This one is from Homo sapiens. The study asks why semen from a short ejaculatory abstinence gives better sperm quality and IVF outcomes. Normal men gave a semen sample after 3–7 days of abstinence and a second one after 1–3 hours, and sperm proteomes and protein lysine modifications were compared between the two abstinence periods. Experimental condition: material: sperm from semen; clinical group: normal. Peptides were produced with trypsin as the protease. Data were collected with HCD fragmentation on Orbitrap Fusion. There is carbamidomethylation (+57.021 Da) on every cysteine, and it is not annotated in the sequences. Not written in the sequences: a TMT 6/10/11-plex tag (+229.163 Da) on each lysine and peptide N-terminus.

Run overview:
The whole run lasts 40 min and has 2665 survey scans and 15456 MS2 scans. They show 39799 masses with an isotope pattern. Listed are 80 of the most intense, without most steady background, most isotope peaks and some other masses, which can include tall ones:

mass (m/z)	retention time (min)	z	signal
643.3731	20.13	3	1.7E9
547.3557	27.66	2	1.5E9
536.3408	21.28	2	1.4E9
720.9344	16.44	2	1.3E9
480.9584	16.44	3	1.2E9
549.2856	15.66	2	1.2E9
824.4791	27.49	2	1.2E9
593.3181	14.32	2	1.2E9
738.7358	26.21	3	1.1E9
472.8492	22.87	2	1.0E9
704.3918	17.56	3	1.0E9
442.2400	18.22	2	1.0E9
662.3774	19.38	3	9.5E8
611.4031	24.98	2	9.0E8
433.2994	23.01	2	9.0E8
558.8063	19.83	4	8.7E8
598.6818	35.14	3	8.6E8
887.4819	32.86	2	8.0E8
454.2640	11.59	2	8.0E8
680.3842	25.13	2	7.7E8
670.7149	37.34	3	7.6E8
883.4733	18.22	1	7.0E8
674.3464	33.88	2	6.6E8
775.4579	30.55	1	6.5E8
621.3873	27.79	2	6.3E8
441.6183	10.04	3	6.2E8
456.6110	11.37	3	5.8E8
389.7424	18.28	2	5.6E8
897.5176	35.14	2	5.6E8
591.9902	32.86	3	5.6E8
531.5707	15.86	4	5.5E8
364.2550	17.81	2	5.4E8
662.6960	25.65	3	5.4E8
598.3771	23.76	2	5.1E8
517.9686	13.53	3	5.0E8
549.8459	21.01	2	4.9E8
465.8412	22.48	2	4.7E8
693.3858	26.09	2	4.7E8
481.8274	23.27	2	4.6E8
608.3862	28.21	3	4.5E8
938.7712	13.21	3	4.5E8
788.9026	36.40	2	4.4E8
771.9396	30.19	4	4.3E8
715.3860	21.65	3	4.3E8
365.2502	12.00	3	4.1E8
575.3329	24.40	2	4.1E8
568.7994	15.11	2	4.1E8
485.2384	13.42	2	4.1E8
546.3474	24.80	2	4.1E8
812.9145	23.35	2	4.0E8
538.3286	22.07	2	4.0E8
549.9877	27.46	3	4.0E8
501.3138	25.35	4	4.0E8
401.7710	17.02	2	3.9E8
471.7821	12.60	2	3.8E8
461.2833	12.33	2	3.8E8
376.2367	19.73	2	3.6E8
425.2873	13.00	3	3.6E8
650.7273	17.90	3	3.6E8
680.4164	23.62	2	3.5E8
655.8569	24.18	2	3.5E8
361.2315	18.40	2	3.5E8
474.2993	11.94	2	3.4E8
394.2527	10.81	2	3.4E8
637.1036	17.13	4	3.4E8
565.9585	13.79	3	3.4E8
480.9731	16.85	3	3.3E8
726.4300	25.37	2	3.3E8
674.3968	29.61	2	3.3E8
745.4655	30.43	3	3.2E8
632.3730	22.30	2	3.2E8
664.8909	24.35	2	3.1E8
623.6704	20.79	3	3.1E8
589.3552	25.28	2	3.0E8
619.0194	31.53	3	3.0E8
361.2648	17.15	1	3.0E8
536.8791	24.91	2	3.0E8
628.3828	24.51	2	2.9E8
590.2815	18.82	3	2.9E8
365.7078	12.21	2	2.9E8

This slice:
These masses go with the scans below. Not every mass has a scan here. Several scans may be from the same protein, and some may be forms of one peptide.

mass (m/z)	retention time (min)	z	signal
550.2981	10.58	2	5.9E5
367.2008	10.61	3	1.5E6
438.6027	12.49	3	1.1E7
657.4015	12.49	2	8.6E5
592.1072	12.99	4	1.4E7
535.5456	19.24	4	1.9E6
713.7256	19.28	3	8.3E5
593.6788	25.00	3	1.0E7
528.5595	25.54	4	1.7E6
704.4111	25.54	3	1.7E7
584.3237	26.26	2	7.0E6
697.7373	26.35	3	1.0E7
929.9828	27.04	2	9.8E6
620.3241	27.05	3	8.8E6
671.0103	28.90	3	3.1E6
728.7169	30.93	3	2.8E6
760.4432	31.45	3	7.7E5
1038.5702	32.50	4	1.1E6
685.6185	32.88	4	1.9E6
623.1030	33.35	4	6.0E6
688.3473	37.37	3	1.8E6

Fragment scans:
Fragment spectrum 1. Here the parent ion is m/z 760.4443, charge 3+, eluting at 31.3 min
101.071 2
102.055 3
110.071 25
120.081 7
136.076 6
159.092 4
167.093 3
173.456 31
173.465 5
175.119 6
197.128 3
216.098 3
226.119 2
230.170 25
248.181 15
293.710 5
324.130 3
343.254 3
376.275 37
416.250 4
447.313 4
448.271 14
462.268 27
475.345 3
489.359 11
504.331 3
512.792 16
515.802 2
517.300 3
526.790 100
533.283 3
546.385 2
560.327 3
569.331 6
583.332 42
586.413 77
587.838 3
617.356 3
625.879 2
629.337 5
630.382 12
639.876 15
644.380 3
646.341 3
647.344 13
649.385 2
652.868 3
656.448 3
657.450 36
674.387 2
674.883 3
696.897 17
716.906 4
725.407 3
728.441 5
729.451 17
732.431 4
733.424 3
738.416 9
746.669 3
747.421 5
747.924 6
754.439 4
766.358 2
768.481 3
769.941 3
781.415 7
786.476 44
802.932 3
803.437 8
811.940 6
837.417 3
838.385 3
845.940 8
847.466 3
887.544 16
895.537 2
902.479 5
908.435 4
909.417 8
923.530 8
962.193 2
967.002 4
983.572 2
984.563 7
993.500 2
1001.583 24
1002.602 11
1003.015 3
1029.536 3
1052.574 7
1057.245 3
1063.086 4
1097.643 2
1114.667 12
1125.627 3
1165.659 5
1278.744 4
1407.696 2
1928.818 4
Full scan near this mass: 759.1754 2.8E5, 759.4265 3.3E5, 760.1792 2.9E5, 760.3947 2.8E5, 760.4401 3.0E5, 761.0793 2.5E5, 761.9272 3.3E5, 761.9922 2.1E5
Best match: WTLVGHELLNTEAPLK
Posterior probability: 99%
Interpreted peaks: 526.790 b(7)^2+; 586.413 y(3); 786.476 b(5); 583.332 b(8)^2+; 376.275 y(1); 657.450 y(4); 462.268 b(6)^2+; 110.071 H immonium; 230.170 tag ion; 1001.583 y(7); 729.451 b(4); 696.897 b(10)^2+; 887.544 y(6); 639.876 b(9)^2+; 1114.667 y(8); 630.382 b(3); 489.359 y(2); 738.416 b(11)-H2O^2+; 923.530 b(6); 984.563 y(7)-NH3; 1052.574 b(7); 811.940 b(12)^2+; 747.924 b(11)^2+ isotope; 747.421 b(11)^2+; 1165.659 b(8); 293.710 y(3)^2+; 754.439 p-H2O^3+; 416.250 b(1); 159.092 W immonium; 1278.744 b(9); 802.932 b(12)-H2O^2+; 216.098 int. NT; 324.130 int. GHE; 768.481 y(5)-H2O; 517.300 b(2); 847.466 b(13)^2+; 102.055 E immonium; 983.572 y(7)-H2O; 1097.643 y(8)-NH3; 895.537 a(6)

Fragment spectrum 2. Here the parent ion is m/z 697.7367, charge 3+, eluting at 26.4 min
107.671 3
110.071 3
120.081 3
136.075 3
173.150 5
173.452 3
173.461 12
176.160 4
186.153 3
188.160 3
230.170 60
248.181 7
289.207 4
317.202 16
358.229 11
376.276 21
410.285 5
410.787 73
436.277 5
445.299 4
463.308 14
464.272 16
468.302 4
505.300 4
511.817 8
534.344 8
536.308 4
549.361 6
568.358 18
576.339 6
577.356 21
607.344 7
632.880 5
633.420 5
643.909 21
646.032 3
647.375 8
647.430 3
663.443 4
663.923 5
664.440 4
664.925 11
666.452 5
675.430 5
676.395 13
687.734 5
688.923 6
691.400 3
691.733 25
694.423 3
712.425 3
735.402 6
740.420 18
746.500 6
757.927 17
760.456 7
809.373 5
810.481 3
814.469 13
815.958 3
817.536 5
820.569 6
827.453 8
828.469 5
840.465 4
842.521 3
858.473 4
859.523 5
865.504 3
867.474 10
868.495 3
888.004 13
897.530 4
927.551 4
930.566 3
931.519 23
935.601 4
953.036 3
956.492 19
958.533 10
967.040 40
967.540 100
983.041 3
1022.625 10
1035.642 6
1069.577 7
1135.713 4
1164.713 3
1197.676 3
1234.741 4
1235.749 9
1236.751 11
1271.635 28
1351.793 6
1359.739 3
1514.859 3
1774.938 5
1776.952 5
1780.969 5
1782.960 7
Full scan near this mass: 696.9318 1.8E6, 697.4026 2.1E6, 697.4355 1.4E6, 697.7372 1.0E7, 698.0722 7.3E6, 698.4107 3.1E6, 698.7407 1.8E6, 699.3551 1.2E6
Best match: SFLYSELSNKSK picked at isotope +1
Posterior probability: 90%
Lower-ranked matches: SVQPLADEDSKSK, 5%
Interpreted peaks for the leading candidate: 410.787 y(3)^2+; 230.170 tag ion; 691.733 p-NH3^3+; 376.276 y(1); 577.356 b(3); 956.492 b(6); 740.420 b(4); 464.272 b(2); 317.202 b(1); 463.308 y(2); 827.453 b(5); 1069.577 b(7); 820.569 y(3); 549.361 a(3); 436.277 a(2); 289.207 a(1); 445.299 y(2)-H2O; 136.075 Y immonium; 120.081 F immonium; 691.400 p-H2O^3+; 712.425 a(4)
Looks chimeric with: QFAALVASK, charge 2, m/z 696.93; its peaks: 505.300 b(2); 534.344 y(3); 576.339 b(3); 647.375 b(4); 746.500 y(5); 760.456 b(5); 817.536 y(6); 859.523 b(6); 930.566 b(7); 1035.642 y(8)

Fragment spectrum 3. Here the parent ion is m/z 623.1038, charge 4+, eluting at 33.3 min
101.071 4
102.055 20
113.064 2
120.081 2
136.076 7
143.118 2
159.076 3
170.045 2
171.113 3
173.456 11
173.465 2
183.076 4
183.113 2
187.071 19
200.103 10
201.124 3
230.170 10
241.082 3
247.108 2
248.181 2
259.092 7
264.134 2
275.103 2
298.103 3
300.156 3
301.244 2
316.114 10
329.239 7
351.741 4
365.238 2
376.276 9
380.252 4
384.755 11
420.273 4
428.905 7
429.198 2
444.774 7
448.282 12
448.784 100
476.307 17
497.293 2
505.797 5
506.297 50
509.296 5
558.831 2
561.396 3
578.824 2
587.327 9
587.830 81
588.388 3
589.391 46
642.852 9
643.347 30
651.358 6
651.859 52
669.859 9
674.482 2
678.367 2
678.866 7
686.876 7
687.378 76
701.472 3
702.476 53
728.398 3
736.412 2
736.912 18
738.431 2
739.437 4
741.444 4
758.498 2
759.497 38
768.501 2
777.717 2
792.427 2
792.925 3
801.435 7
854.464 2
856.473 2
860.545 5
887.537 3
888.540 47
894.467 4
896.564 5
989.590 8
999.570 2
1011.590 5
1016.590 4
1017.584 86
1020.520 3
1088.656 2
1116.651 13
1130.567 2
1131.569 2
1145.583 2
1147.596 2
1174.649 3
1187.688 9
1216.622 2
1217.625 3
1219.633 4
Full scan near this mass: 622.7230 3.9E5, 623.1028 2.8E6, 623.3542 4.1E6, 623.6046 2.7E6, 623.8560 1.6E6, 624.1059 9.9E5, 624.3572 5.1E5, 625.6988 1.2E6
Best match: unidentified

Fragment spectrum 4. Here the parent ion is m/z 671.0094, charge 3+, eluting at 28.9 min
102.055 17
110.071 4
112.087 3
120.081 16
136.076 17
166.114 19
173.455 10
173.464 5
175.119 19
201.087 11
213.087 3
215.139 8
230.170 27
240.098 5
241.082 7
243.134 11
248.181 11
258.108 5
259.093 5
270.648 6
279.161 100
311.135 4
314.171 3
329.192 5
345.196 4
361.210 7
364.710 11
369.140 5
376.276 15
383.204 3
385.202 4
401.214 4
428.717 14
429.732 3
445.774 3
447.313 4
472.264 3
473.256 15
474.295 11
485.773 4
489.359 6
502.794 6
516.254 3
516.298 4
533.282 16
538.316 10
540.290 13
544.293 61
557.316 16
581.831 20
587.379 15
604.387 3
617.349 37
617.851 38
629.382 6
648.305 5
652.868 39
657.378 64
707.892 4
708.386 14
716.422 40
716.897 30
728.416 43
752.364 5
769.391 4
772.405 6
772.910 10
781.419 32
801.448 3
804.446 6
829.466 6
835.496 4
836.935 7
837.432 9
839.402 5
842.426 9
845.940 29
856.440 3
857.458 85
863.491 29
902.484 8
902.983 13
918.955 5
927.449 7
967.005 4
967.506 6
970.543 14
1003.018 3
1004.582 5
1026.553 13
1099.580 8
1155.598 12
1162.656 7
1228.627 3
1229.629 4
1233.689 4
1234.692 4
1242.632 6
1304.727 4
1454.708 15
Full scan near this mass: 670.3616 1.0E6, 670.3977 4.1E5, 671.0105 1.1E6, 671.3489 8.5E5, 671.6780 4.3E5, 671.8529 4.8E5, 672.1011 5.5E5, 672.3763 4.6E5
Best match: MLIEFYESPDPERR
Posterior probability: 99%
Interpreted peaks: 279.161 y(4)^2+; 716.422 b(4); 863.491 b(5); 230.170 tag ion; 175.119 y(1); 166.114 y(2)^2+; 136.076 Y immonium; 102.055 E immonium; 120.081 F immonium; 557.316 y(4); 587.379 b(3); 1454.708 b(10); 428.717 y(7)^2+; 1026.553 b(6); 540.290 y(4)-NH3; 1155.598 b(7); 474.295 b(2); 361.210 b(1); 1242.632 b(8); 270.648 y(4)-NH3^2+; 648.305 y(10)^2+; 752.364 y(6)-NH3; 839.402 y(7)-NH3; 918.955 b(13)^2+; 769.391 y(6); 385.202 y(6)^2+; 835.496 a(5); 112.087 R-NH3 immonium; 383.204 int. PER

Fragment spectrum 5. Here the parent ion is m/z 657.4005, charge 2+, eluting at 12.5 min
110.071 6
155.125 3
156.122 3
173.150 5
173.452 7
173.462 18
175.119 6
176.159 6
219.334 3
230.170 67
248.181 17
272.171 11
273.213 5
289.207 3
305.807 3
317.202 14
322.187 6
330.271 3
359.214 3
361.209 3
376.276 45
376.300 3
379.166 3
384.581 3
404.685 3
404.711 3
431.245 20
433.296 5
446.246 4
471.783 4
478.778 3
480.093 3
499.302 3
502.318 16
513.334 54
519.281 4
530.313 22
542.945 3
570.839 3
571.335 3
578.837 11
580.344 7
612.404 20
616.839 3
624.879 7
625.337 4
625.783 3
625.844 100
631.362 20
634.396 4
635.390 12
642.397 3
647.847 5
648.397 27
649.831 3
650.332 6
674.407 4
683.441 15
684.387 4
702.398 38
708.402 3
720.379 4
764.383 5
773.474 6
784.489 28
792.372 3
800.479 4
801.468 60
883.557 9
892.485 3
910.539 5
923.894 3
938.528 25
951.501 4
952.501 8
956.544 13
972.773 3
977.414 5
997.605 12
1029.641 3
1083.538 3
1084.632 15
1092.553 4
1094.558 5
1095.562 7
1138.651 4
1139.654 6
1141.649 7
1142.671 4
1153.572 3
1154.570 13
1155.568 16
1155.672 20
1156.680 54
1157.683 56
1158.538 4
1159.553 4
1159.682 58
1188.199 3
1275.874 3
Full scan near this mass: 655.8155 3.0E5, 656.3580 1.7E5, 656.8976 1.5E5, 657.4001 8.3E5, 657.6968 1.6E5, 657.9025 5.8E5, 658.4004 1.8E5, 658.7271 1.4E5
Best match: SNVTAVHK
Posterior probability: 99%
Interpreted peaks: 230.170 tag ion; 801.468 b(6); 513.334 y(2); 376.276 y(1); 702.398 b(5); 784.489 y(5); 648.397 p-H2O^2+; 938.528 b(7); 530.313 b(3); 631.362 b(4); 612.404 y(3); 431.245 b(2); 502.318 a(3); 683.441 y(4); 317.202 b(1); 997.605 y(7); 883.557 y(6); 110.071 H immonium; 773.474 a(6); 684.387 b(5)-H2O; 674.407 a(5); 289.207 a(1); 499.302 y(7)^2+

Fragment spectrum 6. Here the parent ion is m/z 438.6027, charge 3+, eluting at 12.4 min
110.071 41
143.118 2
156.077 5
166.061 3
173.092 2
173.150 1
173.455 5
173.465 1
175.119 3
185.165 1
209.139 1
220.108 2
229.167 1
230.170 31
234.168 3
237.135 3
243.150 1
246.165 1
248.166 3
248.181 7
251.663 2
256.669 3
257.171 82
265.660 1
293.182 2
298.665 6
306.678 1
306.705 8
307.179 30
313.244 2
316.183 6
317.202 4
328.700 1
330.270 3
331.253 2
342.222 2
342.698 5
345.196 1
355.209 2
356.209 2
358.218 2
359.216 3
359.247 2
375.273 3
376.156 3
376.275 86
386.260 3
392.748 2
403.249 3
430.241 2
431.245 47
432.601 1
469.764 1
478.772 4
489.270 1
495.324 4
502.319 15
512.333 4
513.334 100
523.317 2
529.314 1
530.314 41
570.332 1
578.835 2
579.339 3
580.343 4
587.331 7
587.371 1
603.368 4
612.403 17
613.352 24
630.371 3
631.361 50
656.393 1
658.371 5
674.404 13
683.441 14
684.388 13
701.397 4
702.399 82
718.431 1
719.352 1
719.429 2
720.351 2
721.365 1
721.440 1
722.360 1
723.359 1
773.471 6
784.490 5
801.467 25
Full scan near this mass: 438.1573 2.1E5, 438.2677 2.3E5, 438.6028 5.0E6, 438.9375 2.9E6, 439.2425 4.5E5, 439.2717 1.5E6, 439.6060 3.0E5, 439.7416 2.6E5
Same neutral mass as scan 5, in a different charge state and at about the same time. The peaks in common include that scan's b(4), b(5), b(6), y(1), y(2), y(3), y(4) and y(5).
Best match: SNVTAVHK
Posterior probability: 99%
Interpreted peaks: 513.334 y(2); 376.275 y(1); 257.171 y(2)^2+; 702.399 b(5); 631.361 b(4); 431.245 b(2); 530.314 b(3); 110.071 H immonium; 230.170 tag ion; 801.467 b(6); 613.352 b(4)-H2O; 612.403 y(3); 502.319 a(3); 683.441 y(4); 684.388 b(5)-H2O; 674.404 a(5); 306.705 y(3)^2+; 773.471 a(6); 784.490 y(5); 603.368 a(4); 317.202 b(1); 495.324 y(2)-H2O; 237.135 int. VH; 403.249 a(2); 342.222 y(4)^2+; 392.748 y(5)^2+; 359.247 y(1)-NH3; 173.092 int. TA; 469.764 b(7)^2+; 432.601 p-H2O^3+; 209.139 int. VH-CO

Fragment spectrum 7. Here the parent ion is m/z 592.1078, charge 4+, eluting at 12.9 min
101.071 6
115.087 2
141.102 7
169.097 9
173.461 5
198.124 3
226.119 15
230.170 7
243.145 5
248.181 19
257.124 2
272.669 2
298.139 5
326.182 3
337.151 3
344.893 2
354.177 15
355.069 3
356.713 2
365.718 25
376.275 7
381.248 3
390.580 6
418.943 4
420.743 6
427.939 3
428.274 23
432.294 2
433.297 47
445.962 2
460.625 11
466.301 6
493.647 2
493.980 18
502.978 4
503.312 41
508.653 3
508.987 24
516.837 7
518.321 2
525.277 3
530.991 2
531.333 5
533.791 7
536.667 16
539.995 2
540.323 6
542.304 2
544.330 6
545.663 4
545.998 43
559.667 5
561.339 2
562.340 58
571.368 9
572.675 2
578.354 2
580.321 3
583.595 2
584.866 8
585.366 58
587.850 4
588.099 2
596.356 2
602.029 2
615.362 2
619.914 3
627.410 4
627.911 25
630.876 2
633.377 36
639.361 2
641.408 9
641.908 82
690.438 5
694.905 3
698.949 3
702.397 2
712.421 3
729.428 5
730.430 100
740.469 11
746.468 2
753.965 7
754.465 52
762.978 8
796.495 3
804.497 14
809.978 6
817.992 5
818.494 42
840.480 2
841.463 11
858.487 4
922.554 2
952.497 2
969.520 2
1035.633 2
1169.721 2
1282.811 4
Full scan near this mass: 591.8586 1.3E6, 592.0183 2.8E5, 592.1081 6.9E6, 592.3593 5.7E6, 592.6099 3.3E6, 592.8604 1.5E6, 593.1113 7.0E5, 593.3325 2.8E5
Best match: no reliable match

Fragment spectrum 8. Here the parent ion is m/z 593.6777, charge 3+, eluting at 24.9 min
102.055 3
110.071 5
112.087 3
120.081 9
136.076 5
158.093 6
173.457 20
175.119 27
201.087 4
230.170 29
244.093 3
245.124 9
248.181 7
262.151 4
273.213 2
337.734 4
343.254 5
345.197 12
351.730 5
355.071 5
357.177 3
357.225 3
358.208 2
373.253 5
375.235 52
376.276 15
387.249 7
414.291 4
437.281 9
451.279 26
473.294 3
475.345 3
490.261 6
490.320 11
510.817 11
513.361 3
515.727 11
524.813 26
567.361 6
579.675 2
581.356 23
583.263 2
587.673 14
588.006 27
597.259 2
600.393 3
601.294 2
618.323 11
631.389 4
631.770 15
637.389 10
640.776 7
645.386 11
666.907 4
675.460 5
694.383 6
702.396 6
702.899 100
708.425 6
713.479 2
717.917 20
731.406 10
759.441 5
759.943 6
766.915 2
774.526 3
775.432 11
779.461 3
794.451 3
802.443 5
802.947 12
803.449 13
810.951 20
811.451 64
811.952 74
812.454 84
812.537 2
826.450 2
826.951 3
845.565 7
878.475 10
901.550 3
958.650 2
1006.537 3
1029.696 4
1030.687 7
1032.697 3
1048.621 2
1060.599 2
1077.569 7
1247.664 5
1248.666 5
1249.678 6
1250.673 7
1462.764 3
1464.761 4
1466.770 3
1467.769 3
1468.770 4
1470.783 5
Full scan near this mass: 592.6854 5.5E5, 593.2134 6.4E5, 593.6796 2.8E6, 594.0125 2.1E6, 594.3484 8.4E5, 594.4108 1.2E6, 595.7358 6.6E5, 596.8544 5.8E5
Best match: DKAQFLQDISR
Posterior probability: 99%
Interpreted peaks: 702.899 b(8)^2+; 375.235 y(3); 230.170 tag ion; 588.006 p-NH3^3+; 175.119 y(1); 524.813 b(5)^2+; 451.279 b(4)^2+; 581.356 b(6)^2+; 717.917 y(10)^2+; 587.673 p-H2O^3+; 345.197 b(1); 645.386 b(7)^2+; 618.323 y(5); 878.475 y(7); 731.406 y(6); 245.124 y(2)-NH3; 120.081 F immonium; 1077.569 y(9); 387.249 b(3)^2+; 759.943 b(9)^2+ isotope; 158.093 y(1)-NH3; 694.383 b(8)-NH3^2+; 490.261 y(4); 351.730 b(2)^2+; 759.441 b(9)^2+; 262.151 y(2); 244.093 int. QD; 1006.537 y(8); 357.177 int. LQD; 794.451 b(10)-NH3^2+; 112.087 R-NH3 immonium; 901.550 b(4); 357.225 y(3)-H2O; 358.208 y(3)-NH3; 601.294 y(5)-NH3; 1048.621 b(5)

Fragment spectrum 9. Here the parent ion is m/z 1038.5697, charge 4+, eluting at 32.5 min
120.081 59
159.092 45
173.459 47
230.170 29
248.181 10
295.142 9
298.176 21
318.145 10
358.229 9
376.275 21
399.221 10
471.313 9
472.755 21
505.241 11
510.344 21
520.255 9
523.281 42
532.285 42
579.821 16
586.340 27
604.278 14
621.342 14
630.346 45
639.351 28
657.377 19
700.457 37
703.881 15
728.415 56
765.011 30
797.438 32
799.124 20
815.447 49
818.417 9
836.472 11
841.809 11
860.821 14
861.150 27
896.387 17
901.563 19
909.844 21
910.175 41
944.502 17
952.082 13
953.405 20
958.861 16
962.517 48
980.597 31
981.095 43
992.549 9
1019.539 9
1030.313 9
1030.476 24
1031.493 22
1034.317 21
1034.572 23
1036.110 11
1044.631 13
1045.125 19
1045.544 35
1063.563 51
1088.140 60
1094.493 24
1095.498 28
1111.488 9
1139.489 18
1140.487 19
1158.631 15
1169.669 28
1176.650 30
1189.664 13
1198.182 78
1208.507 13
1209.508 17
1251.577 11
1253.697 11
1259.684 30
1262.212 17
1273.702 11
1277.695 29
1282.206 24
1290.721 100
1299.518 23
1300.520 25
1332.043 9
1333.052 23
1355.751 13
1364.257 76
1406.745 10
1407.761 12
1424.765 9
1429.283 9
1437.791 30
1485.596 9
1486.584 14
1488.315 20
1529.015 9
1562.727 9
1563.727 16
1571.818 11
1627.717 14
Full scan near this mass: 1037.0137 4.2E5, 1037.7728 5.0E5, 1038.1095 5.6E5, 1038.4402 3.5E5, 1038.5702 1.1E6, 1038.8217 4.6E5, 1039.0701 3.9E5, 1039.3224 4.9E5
Best match: QIDAASFTLTFFGQGYSQGTGTDKNKPNIK
Posterior probability: 99%
Interpreted peaks: 1290.721 y(18)^2+; 1198.182 y(16)^2+; 1364.257 y(19)^2+; 1088.140 y(14)^2+; 120.081 F immonium; 728.415 b(5); 1063.563 b(8); 815.447 b(6); 962.517 b(7); 981.095 y(12)^2+ isotope; 910.175 y(19)^3+ isotope; 700.457 y(4); 1045.544 b(8)-H2O; 797.438 b(6)-H2O; 980.597 y(12)^2+; 765.011 y(7)^2+; 1259.684 b(10)-H2O; 1437.791 y(20)^2+; 1176.650 b(9); 1277.695 b(10); 230.170 tag ion; 1169.669 y(15)^2+; 586.340 b(3); 861.150 y(18)^3+ isotope; 1282.206 y(18)-NH3^2+; 1034.572 p-NH3^4+ isotope; 510.344 y(7)^3+; 376.275 y(1); 1034.317 p-NH3^4+; 909.844 y(19)^3+; 799.124 y(16)^3+; 1488.315 y(21)^2+; 1045.125 y(13)^2+ isotope; 901.563 y(10)^2+; 657.377 b(4); 944.502 b(7)-H2O; 1262.212 y(17)^2+; 958.861 y(20)^3+; 1158.631 b(9)-H2O; 860.821 y(18)^3+; 1189.664 y(16)-NH3^2+; 1355.751 y(19)-NH3^2+; 1044.631 y(13)^2+; 952.082 y(11)^2+; 1253.697 y(17)-NH3^2+; 1036.110 y(13)-NH3^2+; 841.809 y(17)^3+; 1406.745 b(11)-H2O; 358.229 b(1); 1429.283 y(20)-NH3^2+; 992.549 y(21)^3+; 1424.765 b(11); 471.313 b(2); 1529.015 y(7)
Looks chimeric with: DGSDYEGWCWPGSAGYPDFTNPTM[Oxidation]R, charge 3, m/z 1037.77; its peaks: 520.255 y(4); 604.278 b(4); 896.387 b(6); 953.405 b(7); 1094.493 y(9); 1139.489 b(8); 1299.518 b(9); 1485.596 b(10)

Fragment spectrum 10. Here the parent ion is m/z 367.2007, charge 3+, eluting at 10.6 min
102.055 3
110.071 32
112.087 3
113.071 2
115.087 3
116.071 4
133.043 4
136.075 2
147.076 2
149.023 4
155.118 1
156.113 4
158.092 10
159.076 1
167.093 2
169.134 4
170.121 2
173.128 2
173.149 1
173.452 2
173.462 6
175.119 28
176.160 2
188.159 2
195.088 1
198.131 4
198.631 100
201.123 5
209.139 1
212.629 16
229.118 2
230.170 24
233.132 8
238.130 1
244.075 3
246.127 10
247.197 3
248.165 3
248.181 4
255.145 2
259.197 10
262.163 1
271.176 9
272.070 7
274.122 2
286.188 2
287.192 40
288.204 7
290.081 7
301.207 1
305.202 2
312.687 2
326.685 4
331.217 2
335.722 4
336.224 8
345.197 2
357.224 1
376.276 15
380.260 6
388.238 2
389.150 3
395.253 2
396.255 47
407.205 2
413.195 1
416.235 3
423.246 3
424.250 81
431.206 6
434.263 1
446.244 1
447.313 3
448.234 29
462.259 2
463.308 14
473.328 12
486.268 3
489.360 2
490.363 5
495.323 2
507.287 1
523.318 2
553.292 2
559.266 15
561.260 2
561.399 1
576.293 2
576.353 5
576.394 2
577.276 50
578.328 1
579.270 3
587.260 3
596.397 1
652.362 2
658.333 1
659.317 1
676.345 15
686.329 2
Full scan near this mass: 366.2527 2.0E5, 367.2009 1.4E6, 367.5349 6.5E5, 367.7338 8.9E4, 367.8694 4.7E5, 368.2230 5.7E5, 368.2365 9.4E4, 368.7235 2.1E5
Best match: GHVECLR
Posterior probability: 99%
Interpreted peaks: 424.250 b(2); 577.276 y(4); 396.255 a(2); 287.192 b(1); 110.071 H immonium; 448.234 y(3); 175.119 y(1); 230.170 tag ion; 212.629 b(2)^2+; 676.345 y(5); 559.266 y(4)-H2O; 246.127 int. CL-CO; 259.197 a(1); 158.092 y(1)-NH3; 271.176 y(2)-NH3; 288.204 y(2); 272.070 int. EC-H2O; 290.081 int. EC; 431.206 y(3)-NH3; 201.123 int. VE-CO; 133.043 C(cam) immonium; 326.685 b(4)^2+; 112.087 R-NH3 immonium; 102.055 E immonium; 389.150 int. VEC; 495.323 a(3); 523.318 b(3); 274.122 int. CL; 407.205 y(6)^2+; 229.118 int. VE; 652.362 b(4); 262.163 b(3)^2+; 658.333 y(5)-H2O; 659.317 y(5)-NH3

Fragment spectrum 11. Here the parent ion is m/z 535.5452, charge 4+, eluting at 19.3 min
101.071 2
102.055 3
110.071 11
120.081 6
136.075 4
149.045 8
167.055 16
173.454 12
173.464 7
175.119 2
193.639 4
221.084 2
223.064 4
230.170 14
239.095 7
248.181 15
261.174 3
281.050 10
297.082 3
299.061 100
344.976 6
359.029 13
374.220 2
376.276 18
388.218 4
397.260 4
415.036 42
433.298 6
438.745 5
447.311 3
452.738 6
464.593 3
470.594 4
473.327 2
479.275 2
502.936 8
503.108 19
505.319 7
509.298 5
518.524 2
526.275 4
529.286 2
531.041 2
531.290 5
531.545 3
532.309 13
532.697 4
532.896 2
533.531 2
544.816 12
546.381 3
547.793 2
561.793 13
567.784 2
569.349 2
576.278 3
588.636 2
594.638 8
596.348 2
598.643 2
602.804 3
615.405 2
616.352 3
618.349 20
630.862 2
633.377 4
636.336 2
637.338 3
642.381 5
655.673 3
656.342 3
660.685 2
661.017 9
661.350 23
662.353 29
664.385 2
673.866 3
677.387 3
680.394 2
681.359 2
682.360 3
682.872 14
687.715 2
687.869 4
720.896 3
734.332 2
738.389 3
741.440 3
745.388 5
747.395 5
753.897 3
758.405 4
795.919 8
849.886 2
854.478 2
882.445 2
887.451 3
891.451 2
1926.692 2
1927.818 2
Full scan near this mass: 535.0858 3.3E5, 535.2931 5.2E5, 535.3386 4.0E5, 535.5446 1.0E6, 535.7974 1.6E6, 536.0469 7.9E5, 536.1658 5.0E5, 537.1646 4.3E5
Best match: RYPEEFALRDQEK
Posterior probability: 99%
Interpreted peaks: 618.349 y(8)^2+; 376.276 y(1); 682.872 y(9)^2+; 230.170 tag ion; 561.793 b(7)^2+; 532.309 b(2)-NH3; 544.816 y(7)^2+; 502.936 b(10)^3+; 795.919 y(11)^2+; 505.319 y(2); 120.081 F immonium; 452.738 b(5)^2+; 531.290 p-NH3^4+; 747.395 y(10)^2+; 745.388 b(10)-NH3^2+; 509.298 y(6)^2+; 758.405 b(4)-NH3; 687.869 b(9)-NH3^2+; 136.075 Y immonium; 388.218 b(4)^2+; 633.377 y(3); 526.275 b(6)^2+; 193.639 b(1)^2+; 531.545 p-NH3^4+ isotope; 102.055 E immonium; 673.866 y(9)-H2O^2+; 753.897 b(10)^2+; 738.389 y(10)-H2O^2+; 887.451 b(5)-NH3; 616.352 y(3)-NH3; 464.593 b(9)^3+; 101.071 Q immonium; 531.041 p-H2O^4+; 882.445 b(12)^2+; 588.636 b(12)^3+

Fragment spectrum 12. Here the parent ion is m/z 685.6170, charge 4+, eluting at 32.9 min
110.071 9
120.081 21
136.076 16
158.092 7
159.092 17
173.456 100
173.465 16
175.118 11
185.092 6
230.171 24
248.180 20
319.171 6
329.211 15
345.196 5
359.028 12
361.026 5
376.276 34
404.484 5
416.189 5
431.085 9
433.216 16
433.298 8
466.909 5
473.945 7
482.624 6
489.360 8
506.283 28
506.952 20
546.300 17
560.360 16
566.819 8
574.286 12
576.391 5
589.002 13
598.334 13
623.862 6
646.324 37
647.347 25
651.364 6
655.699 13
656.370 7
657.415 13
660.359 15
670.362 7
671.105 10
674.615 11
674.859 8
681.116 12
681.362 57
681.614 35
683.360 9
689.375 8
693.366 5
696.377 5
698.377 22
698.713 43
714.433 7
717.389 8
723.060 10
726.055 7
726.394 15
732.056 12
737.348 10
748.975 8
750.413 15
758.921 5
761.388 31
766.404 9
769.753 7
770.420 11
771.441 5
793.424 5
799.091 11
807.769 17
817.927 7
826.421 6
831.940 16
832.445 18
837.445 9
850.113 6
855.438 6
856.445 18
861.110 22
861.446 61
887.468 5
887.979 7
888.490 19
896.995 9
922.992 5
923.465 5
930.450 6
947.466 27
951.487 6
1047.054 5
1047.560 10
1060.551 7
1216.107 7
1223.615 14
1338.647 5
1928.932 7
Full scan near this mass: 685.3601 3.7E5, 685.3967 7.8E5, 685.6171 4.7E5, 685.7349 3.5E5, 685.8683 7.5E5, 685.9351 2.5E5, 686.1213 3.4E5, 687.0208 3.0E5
Best match: DVSDEKLRDYIWNTLNSGR
Posterior probability: 99%
Interpreted peaks: 681.362 p-NH3^4+; 698.713 y(15)^3+; 646.324 b(4); 681.614 p-NH3^4+ isotope; 761.388 y(7); 506.283 b(9)^3+; 947.466 y(8); 647.347 y(6); 230.171 tag ion; 698.377 b(13)^3+; 888.490 b(11)-NH3^2+; 832.445 b(10)-NH3^2+ isotope; 159.092 W immonium; 546.300 y(5); 807.769 b(16)^3+; 136.076 Y immonium; 433.216 y(4); 831.940 b(10)-NH3^2+; 660.359 b(12)^3+; 750.413 b(9)-NH3^2+; 1223.615 y(10); 655.699 y(14)^3+; 598.334 b(11)^3+; 732.056 b(14)^3+; 681.116 p-H2O^4+; 175.118 y(1); 799.091 y(18)^3+; 1047.560 y(15)^2+; 896.995 b(11)^2+; 566.819 b(6)^2+; 769.753 b(15)^3+; 887.979 b(11)-H2O^2+; 158.092 y(1)-NH3; 1060.551 y(9); 930.450 y(8)-NH3; 319.171 y(3); 1047.054 b(13)^2+; 1338.647 y(11); 758.921 b(9)^2+; 345.196 b(1); 416.189 y(4)-NH3

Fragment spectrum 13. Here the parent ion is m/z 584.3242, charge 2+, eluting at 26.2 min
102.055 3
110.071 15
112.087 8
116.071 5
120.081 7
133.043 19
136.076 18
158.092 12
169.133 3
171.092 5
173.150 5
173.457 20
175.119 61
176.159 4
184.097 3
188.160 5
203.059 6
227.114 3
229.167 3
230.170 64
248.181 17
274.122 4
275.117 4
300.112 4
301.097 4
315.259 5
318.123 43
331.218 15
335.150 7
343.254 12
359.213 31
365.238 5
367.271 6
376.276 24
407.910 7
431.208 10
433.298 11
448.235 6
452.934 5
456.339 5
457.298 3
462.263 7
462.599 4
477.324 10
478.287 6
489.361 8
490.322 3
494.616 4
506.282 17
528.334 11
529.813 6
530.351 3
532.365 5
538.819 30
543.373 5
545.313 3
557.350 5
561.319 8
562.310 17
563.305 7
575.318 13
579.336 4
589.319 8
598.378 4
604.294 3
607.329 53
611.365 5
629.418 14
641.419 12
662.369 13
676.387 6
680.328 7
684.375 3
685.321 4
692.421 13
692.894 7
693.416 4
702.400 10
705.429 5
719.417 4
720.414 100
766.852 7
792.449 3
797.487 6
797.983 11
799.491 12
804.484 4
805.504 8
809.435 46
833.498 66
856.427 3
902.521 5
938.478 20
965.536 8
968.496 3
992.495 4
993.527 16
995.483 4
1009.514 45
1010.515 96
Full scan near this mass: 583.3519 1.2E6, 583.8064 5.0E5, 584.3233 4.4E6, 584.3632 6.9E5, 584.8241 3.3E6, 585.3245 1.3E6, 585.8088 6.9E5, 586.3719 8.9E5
Best match: EFTLLCR
Posterior probability: 99%
Interpreted peaks: 720.414 b(4); 833.498 b(5); 230.170 tag ion; 175.119 y(1); 607.329 b(3); 809.435 y(6); 318.123 y(2)-NH3; 359.213 b(1); 133.043 C(cam) immonium; 506.282 b(2); 993.527 b(6); 331.218 a(1); 575.318 p-H2O^2+; 662.369 y(5); 692.421 a(4); 158.092 y(1)-NH3; 702.400 b(4)-H2O; 431.208 y(3)-NH3; 112.087 R-NH3 immonium; 805.504 a(5); 965.536 a(6); 561.319 y(4); 589.319 b(3)-H2O; 335.150 y(2); 120.081 F immonium; 448.235 y(3); 478.287 a(2); 274.122 int. LC; 579.336 a(3); 102.055 E immonium

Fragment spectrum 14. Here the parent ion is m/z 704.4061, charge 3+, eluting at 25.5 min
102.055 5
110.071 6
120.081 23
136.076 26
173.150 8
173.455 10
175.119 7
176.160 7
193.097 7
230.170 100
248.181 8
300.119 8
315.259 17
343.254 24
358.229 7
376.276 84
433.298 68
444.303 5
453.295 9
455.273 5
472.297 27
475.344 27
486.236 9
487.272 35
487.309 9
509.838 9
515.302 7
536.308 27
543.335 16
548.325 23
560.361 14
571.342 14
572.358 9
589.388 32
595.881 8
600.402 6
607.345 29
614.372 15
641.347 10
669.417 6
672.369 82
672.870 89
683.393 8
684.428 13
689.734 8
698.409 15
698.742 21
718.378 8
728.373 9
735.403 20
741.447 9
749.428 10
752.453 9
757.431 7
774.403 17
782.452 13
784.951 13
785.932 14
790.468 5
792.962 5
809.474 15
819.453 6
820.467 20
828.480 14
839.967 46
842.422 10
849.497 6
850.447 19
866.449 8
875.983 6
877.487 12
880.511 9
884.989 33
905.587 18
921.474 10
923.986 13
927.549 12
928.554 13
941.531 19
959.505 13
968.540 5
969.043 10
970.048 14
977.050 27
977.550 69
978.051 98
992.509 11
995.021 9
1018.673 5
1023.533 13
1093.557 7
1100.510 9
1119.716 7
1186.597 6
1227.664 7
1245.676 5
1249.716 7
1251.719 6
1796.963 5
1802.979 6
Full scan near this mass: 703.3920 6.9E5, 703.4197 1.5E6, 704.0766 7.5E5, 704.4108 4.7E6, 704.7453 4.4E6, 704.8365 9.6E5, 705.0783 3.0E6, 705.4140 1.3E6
Best match: IEAACFATIKDGK
Posterior probability: 90%
Interpreted peaks: 230.170 tag ion; 376.276 y(1); 433.298 y(2); 839.967 b(11)^2+; 884.989 y(12)^2+; 472.297 b(2); 343.254 b(1); 548.325 y(3); 120.081 F immonium; 698.742 p-H2O^3+ isotope; 820.467 y(11)^2+; 905.587 y(4); 774.403 b(5); 315.259 a(1); 543.335 b(3); 614.372 b(4); 698.409 p-H2O^3+; 560.361 y(6)^2+; 782.452 b(10)^2+; 784.951 y(10)^2+; 992.509 b(7); 921.474 b(6); 749.428 y(9)^2+; 509.838 y(5)^2+; 453.295 y(4)^2+; 595.881 y(7)^2+; 1119.716 y(6); 1093.557 b(8); 875.983 y(12)-H2O^2+; 669.417 y(8)^2+; 102.055 E immonium; 444.303 a(2); 1018.673 y(5)

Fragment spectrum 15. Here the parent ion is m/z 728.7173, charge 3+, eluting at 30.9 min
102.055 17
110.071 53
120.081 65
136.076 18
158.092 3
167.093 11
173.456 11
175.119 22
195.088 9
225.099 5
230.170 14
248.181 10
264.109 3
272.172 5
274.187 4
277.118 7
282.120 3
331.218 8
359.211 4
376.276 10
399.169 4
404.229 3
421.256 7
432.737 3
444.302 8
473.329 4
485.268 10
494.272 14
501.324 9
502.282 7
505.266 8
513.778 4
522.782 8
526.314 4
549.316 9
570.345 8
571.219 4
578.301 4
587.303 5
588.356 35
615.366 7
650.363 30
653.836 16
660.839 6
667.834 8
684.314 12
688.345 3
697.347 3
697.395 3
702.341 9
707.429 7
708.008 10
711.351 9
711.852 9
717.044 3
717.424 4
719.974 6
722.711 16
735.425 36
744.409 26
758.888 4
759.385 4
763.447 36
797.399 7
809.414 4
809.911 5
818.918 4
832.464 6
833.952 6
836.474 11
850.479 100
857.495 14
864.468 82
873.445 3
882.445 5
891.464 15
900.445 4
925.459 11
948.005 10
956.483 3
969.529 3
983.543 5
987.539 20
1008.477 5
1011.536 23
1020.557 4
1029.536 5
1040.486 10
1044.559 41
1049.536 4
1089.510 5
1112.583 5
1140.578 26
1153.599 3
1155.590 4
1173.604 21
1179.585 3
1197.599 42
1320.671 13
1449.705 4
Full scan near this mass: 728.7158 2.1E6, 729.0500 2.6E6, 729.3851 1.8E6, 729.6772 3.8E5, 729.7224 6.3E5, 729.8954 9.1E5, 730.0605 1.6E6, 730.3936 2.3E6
Best match: TLGSFEFEGHSLTQFVR
Posterior probability: 99%
Interpreted peaks: 850.479 y(7); 864.468 b(6); 120.081 F immonium; 110.071 H immonium; 1197.599 b(9); 1044.559 y(9); 763.447 y(6); 735.425 b(5); 588.356 b(4); 650.363 y(5); 1140.578 b(8); 1011.536 b(7); 175.119 y(1); 1173.604 y(10); 987.539 y(8); 102.055 E immonium; 722.711 p-H2O^3+; 494.272 y(8)^2+; 230.170 tag ion; 1320.671 y(11); 167.093 int. GH-CO; 836.474 a(6); 485.268 y(8)-H2O^2+; 195.088 int. GH; 711.852 b(11)^2+ isotope; 549.316 y(4); 711.351 b(11)^2+; 501.324 b(3); 702.341 b(11)-H2O^2+; 667.834 b(10)^2+; 522.782 y(9)^2+; 331.218 b(1); 570.345 b(4)-H2O; 444.302 b(2); 277.118 int. FE; 707.429 a(5); 421.256 y(3); 832.464 y(7)-H2O; 660.839 y(11)^2+; 882.445 b(14)^2+; 983.543 a(7); 1112.583 a(8); 587.303 y(10)^2+; 225.099 int. HS; 809.911 b(13)-H2O^2+ isotope; 1155.590 y(10)-H2O; 809.414 b(13)-H2O^2+; 473.329 a(3); 274.187 y(2); 759.385 b(12)-H2O^2+ isotope; 578.301 y(10)-H2O^2+; 758.888 b(12)-H2O^2+; 1449.705 y(12); 513.778 y(9)-H2O^2+; 404.229 y(3)-NH3; 1179.585 b(9)-H2O; 873.445 b(14)-H2O^2+; 969.529 y(8)-H2O; 264.109 int. GHS-H2O; 282.120 int. GHS; 158.092 y(1)-NH3

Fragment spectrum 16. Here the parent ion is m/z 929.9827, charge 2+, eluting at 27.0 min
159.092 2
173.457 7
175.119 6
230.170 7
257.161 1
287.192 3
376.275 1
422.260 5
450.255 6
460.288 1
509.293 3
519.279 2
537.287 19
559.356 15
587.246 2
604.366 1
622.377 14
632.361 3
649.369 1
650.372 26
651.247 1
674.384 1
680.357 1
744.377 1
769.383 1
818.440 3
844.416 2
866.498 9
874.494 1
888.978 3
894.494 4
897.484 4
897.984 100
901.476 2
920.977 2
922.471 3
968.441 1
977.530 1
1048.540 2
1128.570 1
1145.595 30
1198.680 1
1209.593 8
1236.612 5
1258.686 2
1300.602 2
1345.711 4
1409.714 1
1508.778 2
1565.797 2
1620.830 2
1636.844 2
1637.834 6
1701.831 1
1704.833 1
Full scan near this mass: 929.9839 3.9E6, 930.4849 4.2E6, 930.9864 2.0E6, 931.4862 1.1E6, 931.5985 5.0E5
Best match: GYSIPFM[Oxidation]GSDVSVVR
Posterior probability: 99%
Interpreted peaks: 897.984 p-CH4SO^2+; 1145.595 y(11)-CH4SO; 650.372 b(4); 537.287 b(3); 559.356 y(5); 622.377 a(4); 866.498 a(6); 1209.593 y(11); 230.170 tag ion; 175.119 y(1); 450.255 b(2); 1236.612 b(10)-CH4SO; 422.260 a(2); 894.494 b(6); 1345.711 y(13)-CH4SO; 632.361 b(4)-H2O; 509.293 a(3); 818.440 y(8); 287.192 b(1); 1258.686 y(12)-CH4SO; 901.476 y(9)-CH4SO; 1048.540 y(10)-CH4SO; 519.279 b(3)-H2O; 920.977 p-H2O^2+; 1300.602 b(10); 1508.778 y(14)-CH4SO; 257.161 y(2)-NH3; 460.288 y(4); 977.530 b(7)-CH4SO; 674.384 y(6); 1409.714 y(13); 651.247 int. PFM[Oxidation]GSD

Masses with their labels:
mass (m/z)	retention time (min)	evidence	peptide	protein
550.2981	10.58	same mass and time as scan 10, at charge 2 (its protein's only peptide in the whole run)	GHVECLR	RAI14 (rests on one peptide)
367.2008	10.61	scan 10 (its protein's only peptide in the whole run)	GHVECLR	RAI14 (rests on one peptide)
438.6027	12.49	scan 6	SNVTAVHK	IDH3A
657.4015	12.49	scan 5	SNVTAVHK	IDH3A
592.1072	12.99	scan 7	not assigned	-
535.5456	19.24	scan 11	RYPEEFALRDQEK	PFKFB2
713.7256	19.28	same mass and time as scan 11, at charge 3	RYPEEFALRDQEK	PFKFB2
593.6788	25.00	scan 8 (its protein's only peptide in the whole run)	DKAQFLQDISR	IQCD (rests on one peptide)
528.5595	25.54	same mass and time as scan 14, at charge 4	IEAACFATIKDGK	IDH3A
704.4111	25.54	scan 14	IEAACFATIKDGK	IDH3A
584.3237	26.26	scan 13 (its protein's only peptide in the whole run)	EFTLLCR	IPO13 (rests on one peptide)
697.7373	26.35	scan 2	SFLYSELSNKSK picked at isotope +1	-
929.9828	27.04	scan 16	GYSIPFM[Oxidation]GSDVSVVR	SCCPDH
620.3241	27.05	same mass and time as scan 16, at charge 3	GYSIPFM[Oxidation]GSDVSVVR	SCCPDH
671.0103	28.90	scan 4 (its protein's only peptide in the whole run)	MLIEFYESPDPERR	AGPAT5 (rests on one peptide)
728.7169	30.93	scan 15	TLGSFEFEGHSLTQFVR	MTOR
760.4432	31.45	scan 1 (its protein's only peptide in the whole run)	WTLVGHELLNTEAPLK	ACTL7B (rests on one peptide)
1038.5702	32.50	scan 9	QIDAASFTLTFFGQGYSQGTGTDKNKPNIK	SCCPDH
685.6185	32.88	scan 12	DVSDEKLRDYIWNTLNSGR	CS
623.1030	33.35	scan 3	not assigned	-
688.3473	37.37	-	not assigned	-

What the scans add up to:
- Scans 5, 6 and 14: 2 peptides of Isocitrate dehydrogenase [NAD] subunit alpha, mitochondrial (IDH3A, P50213). These scans cover residues 193-200 and 327-339 of its 366 residues.
- Scans 9 and 16: 2 peptides of Saccharopine dehydrogenase-like oxidoreductase (SCCPDH, Q8NBX0). These scans cover residues 243-257 and 330-359 of its 429 residues.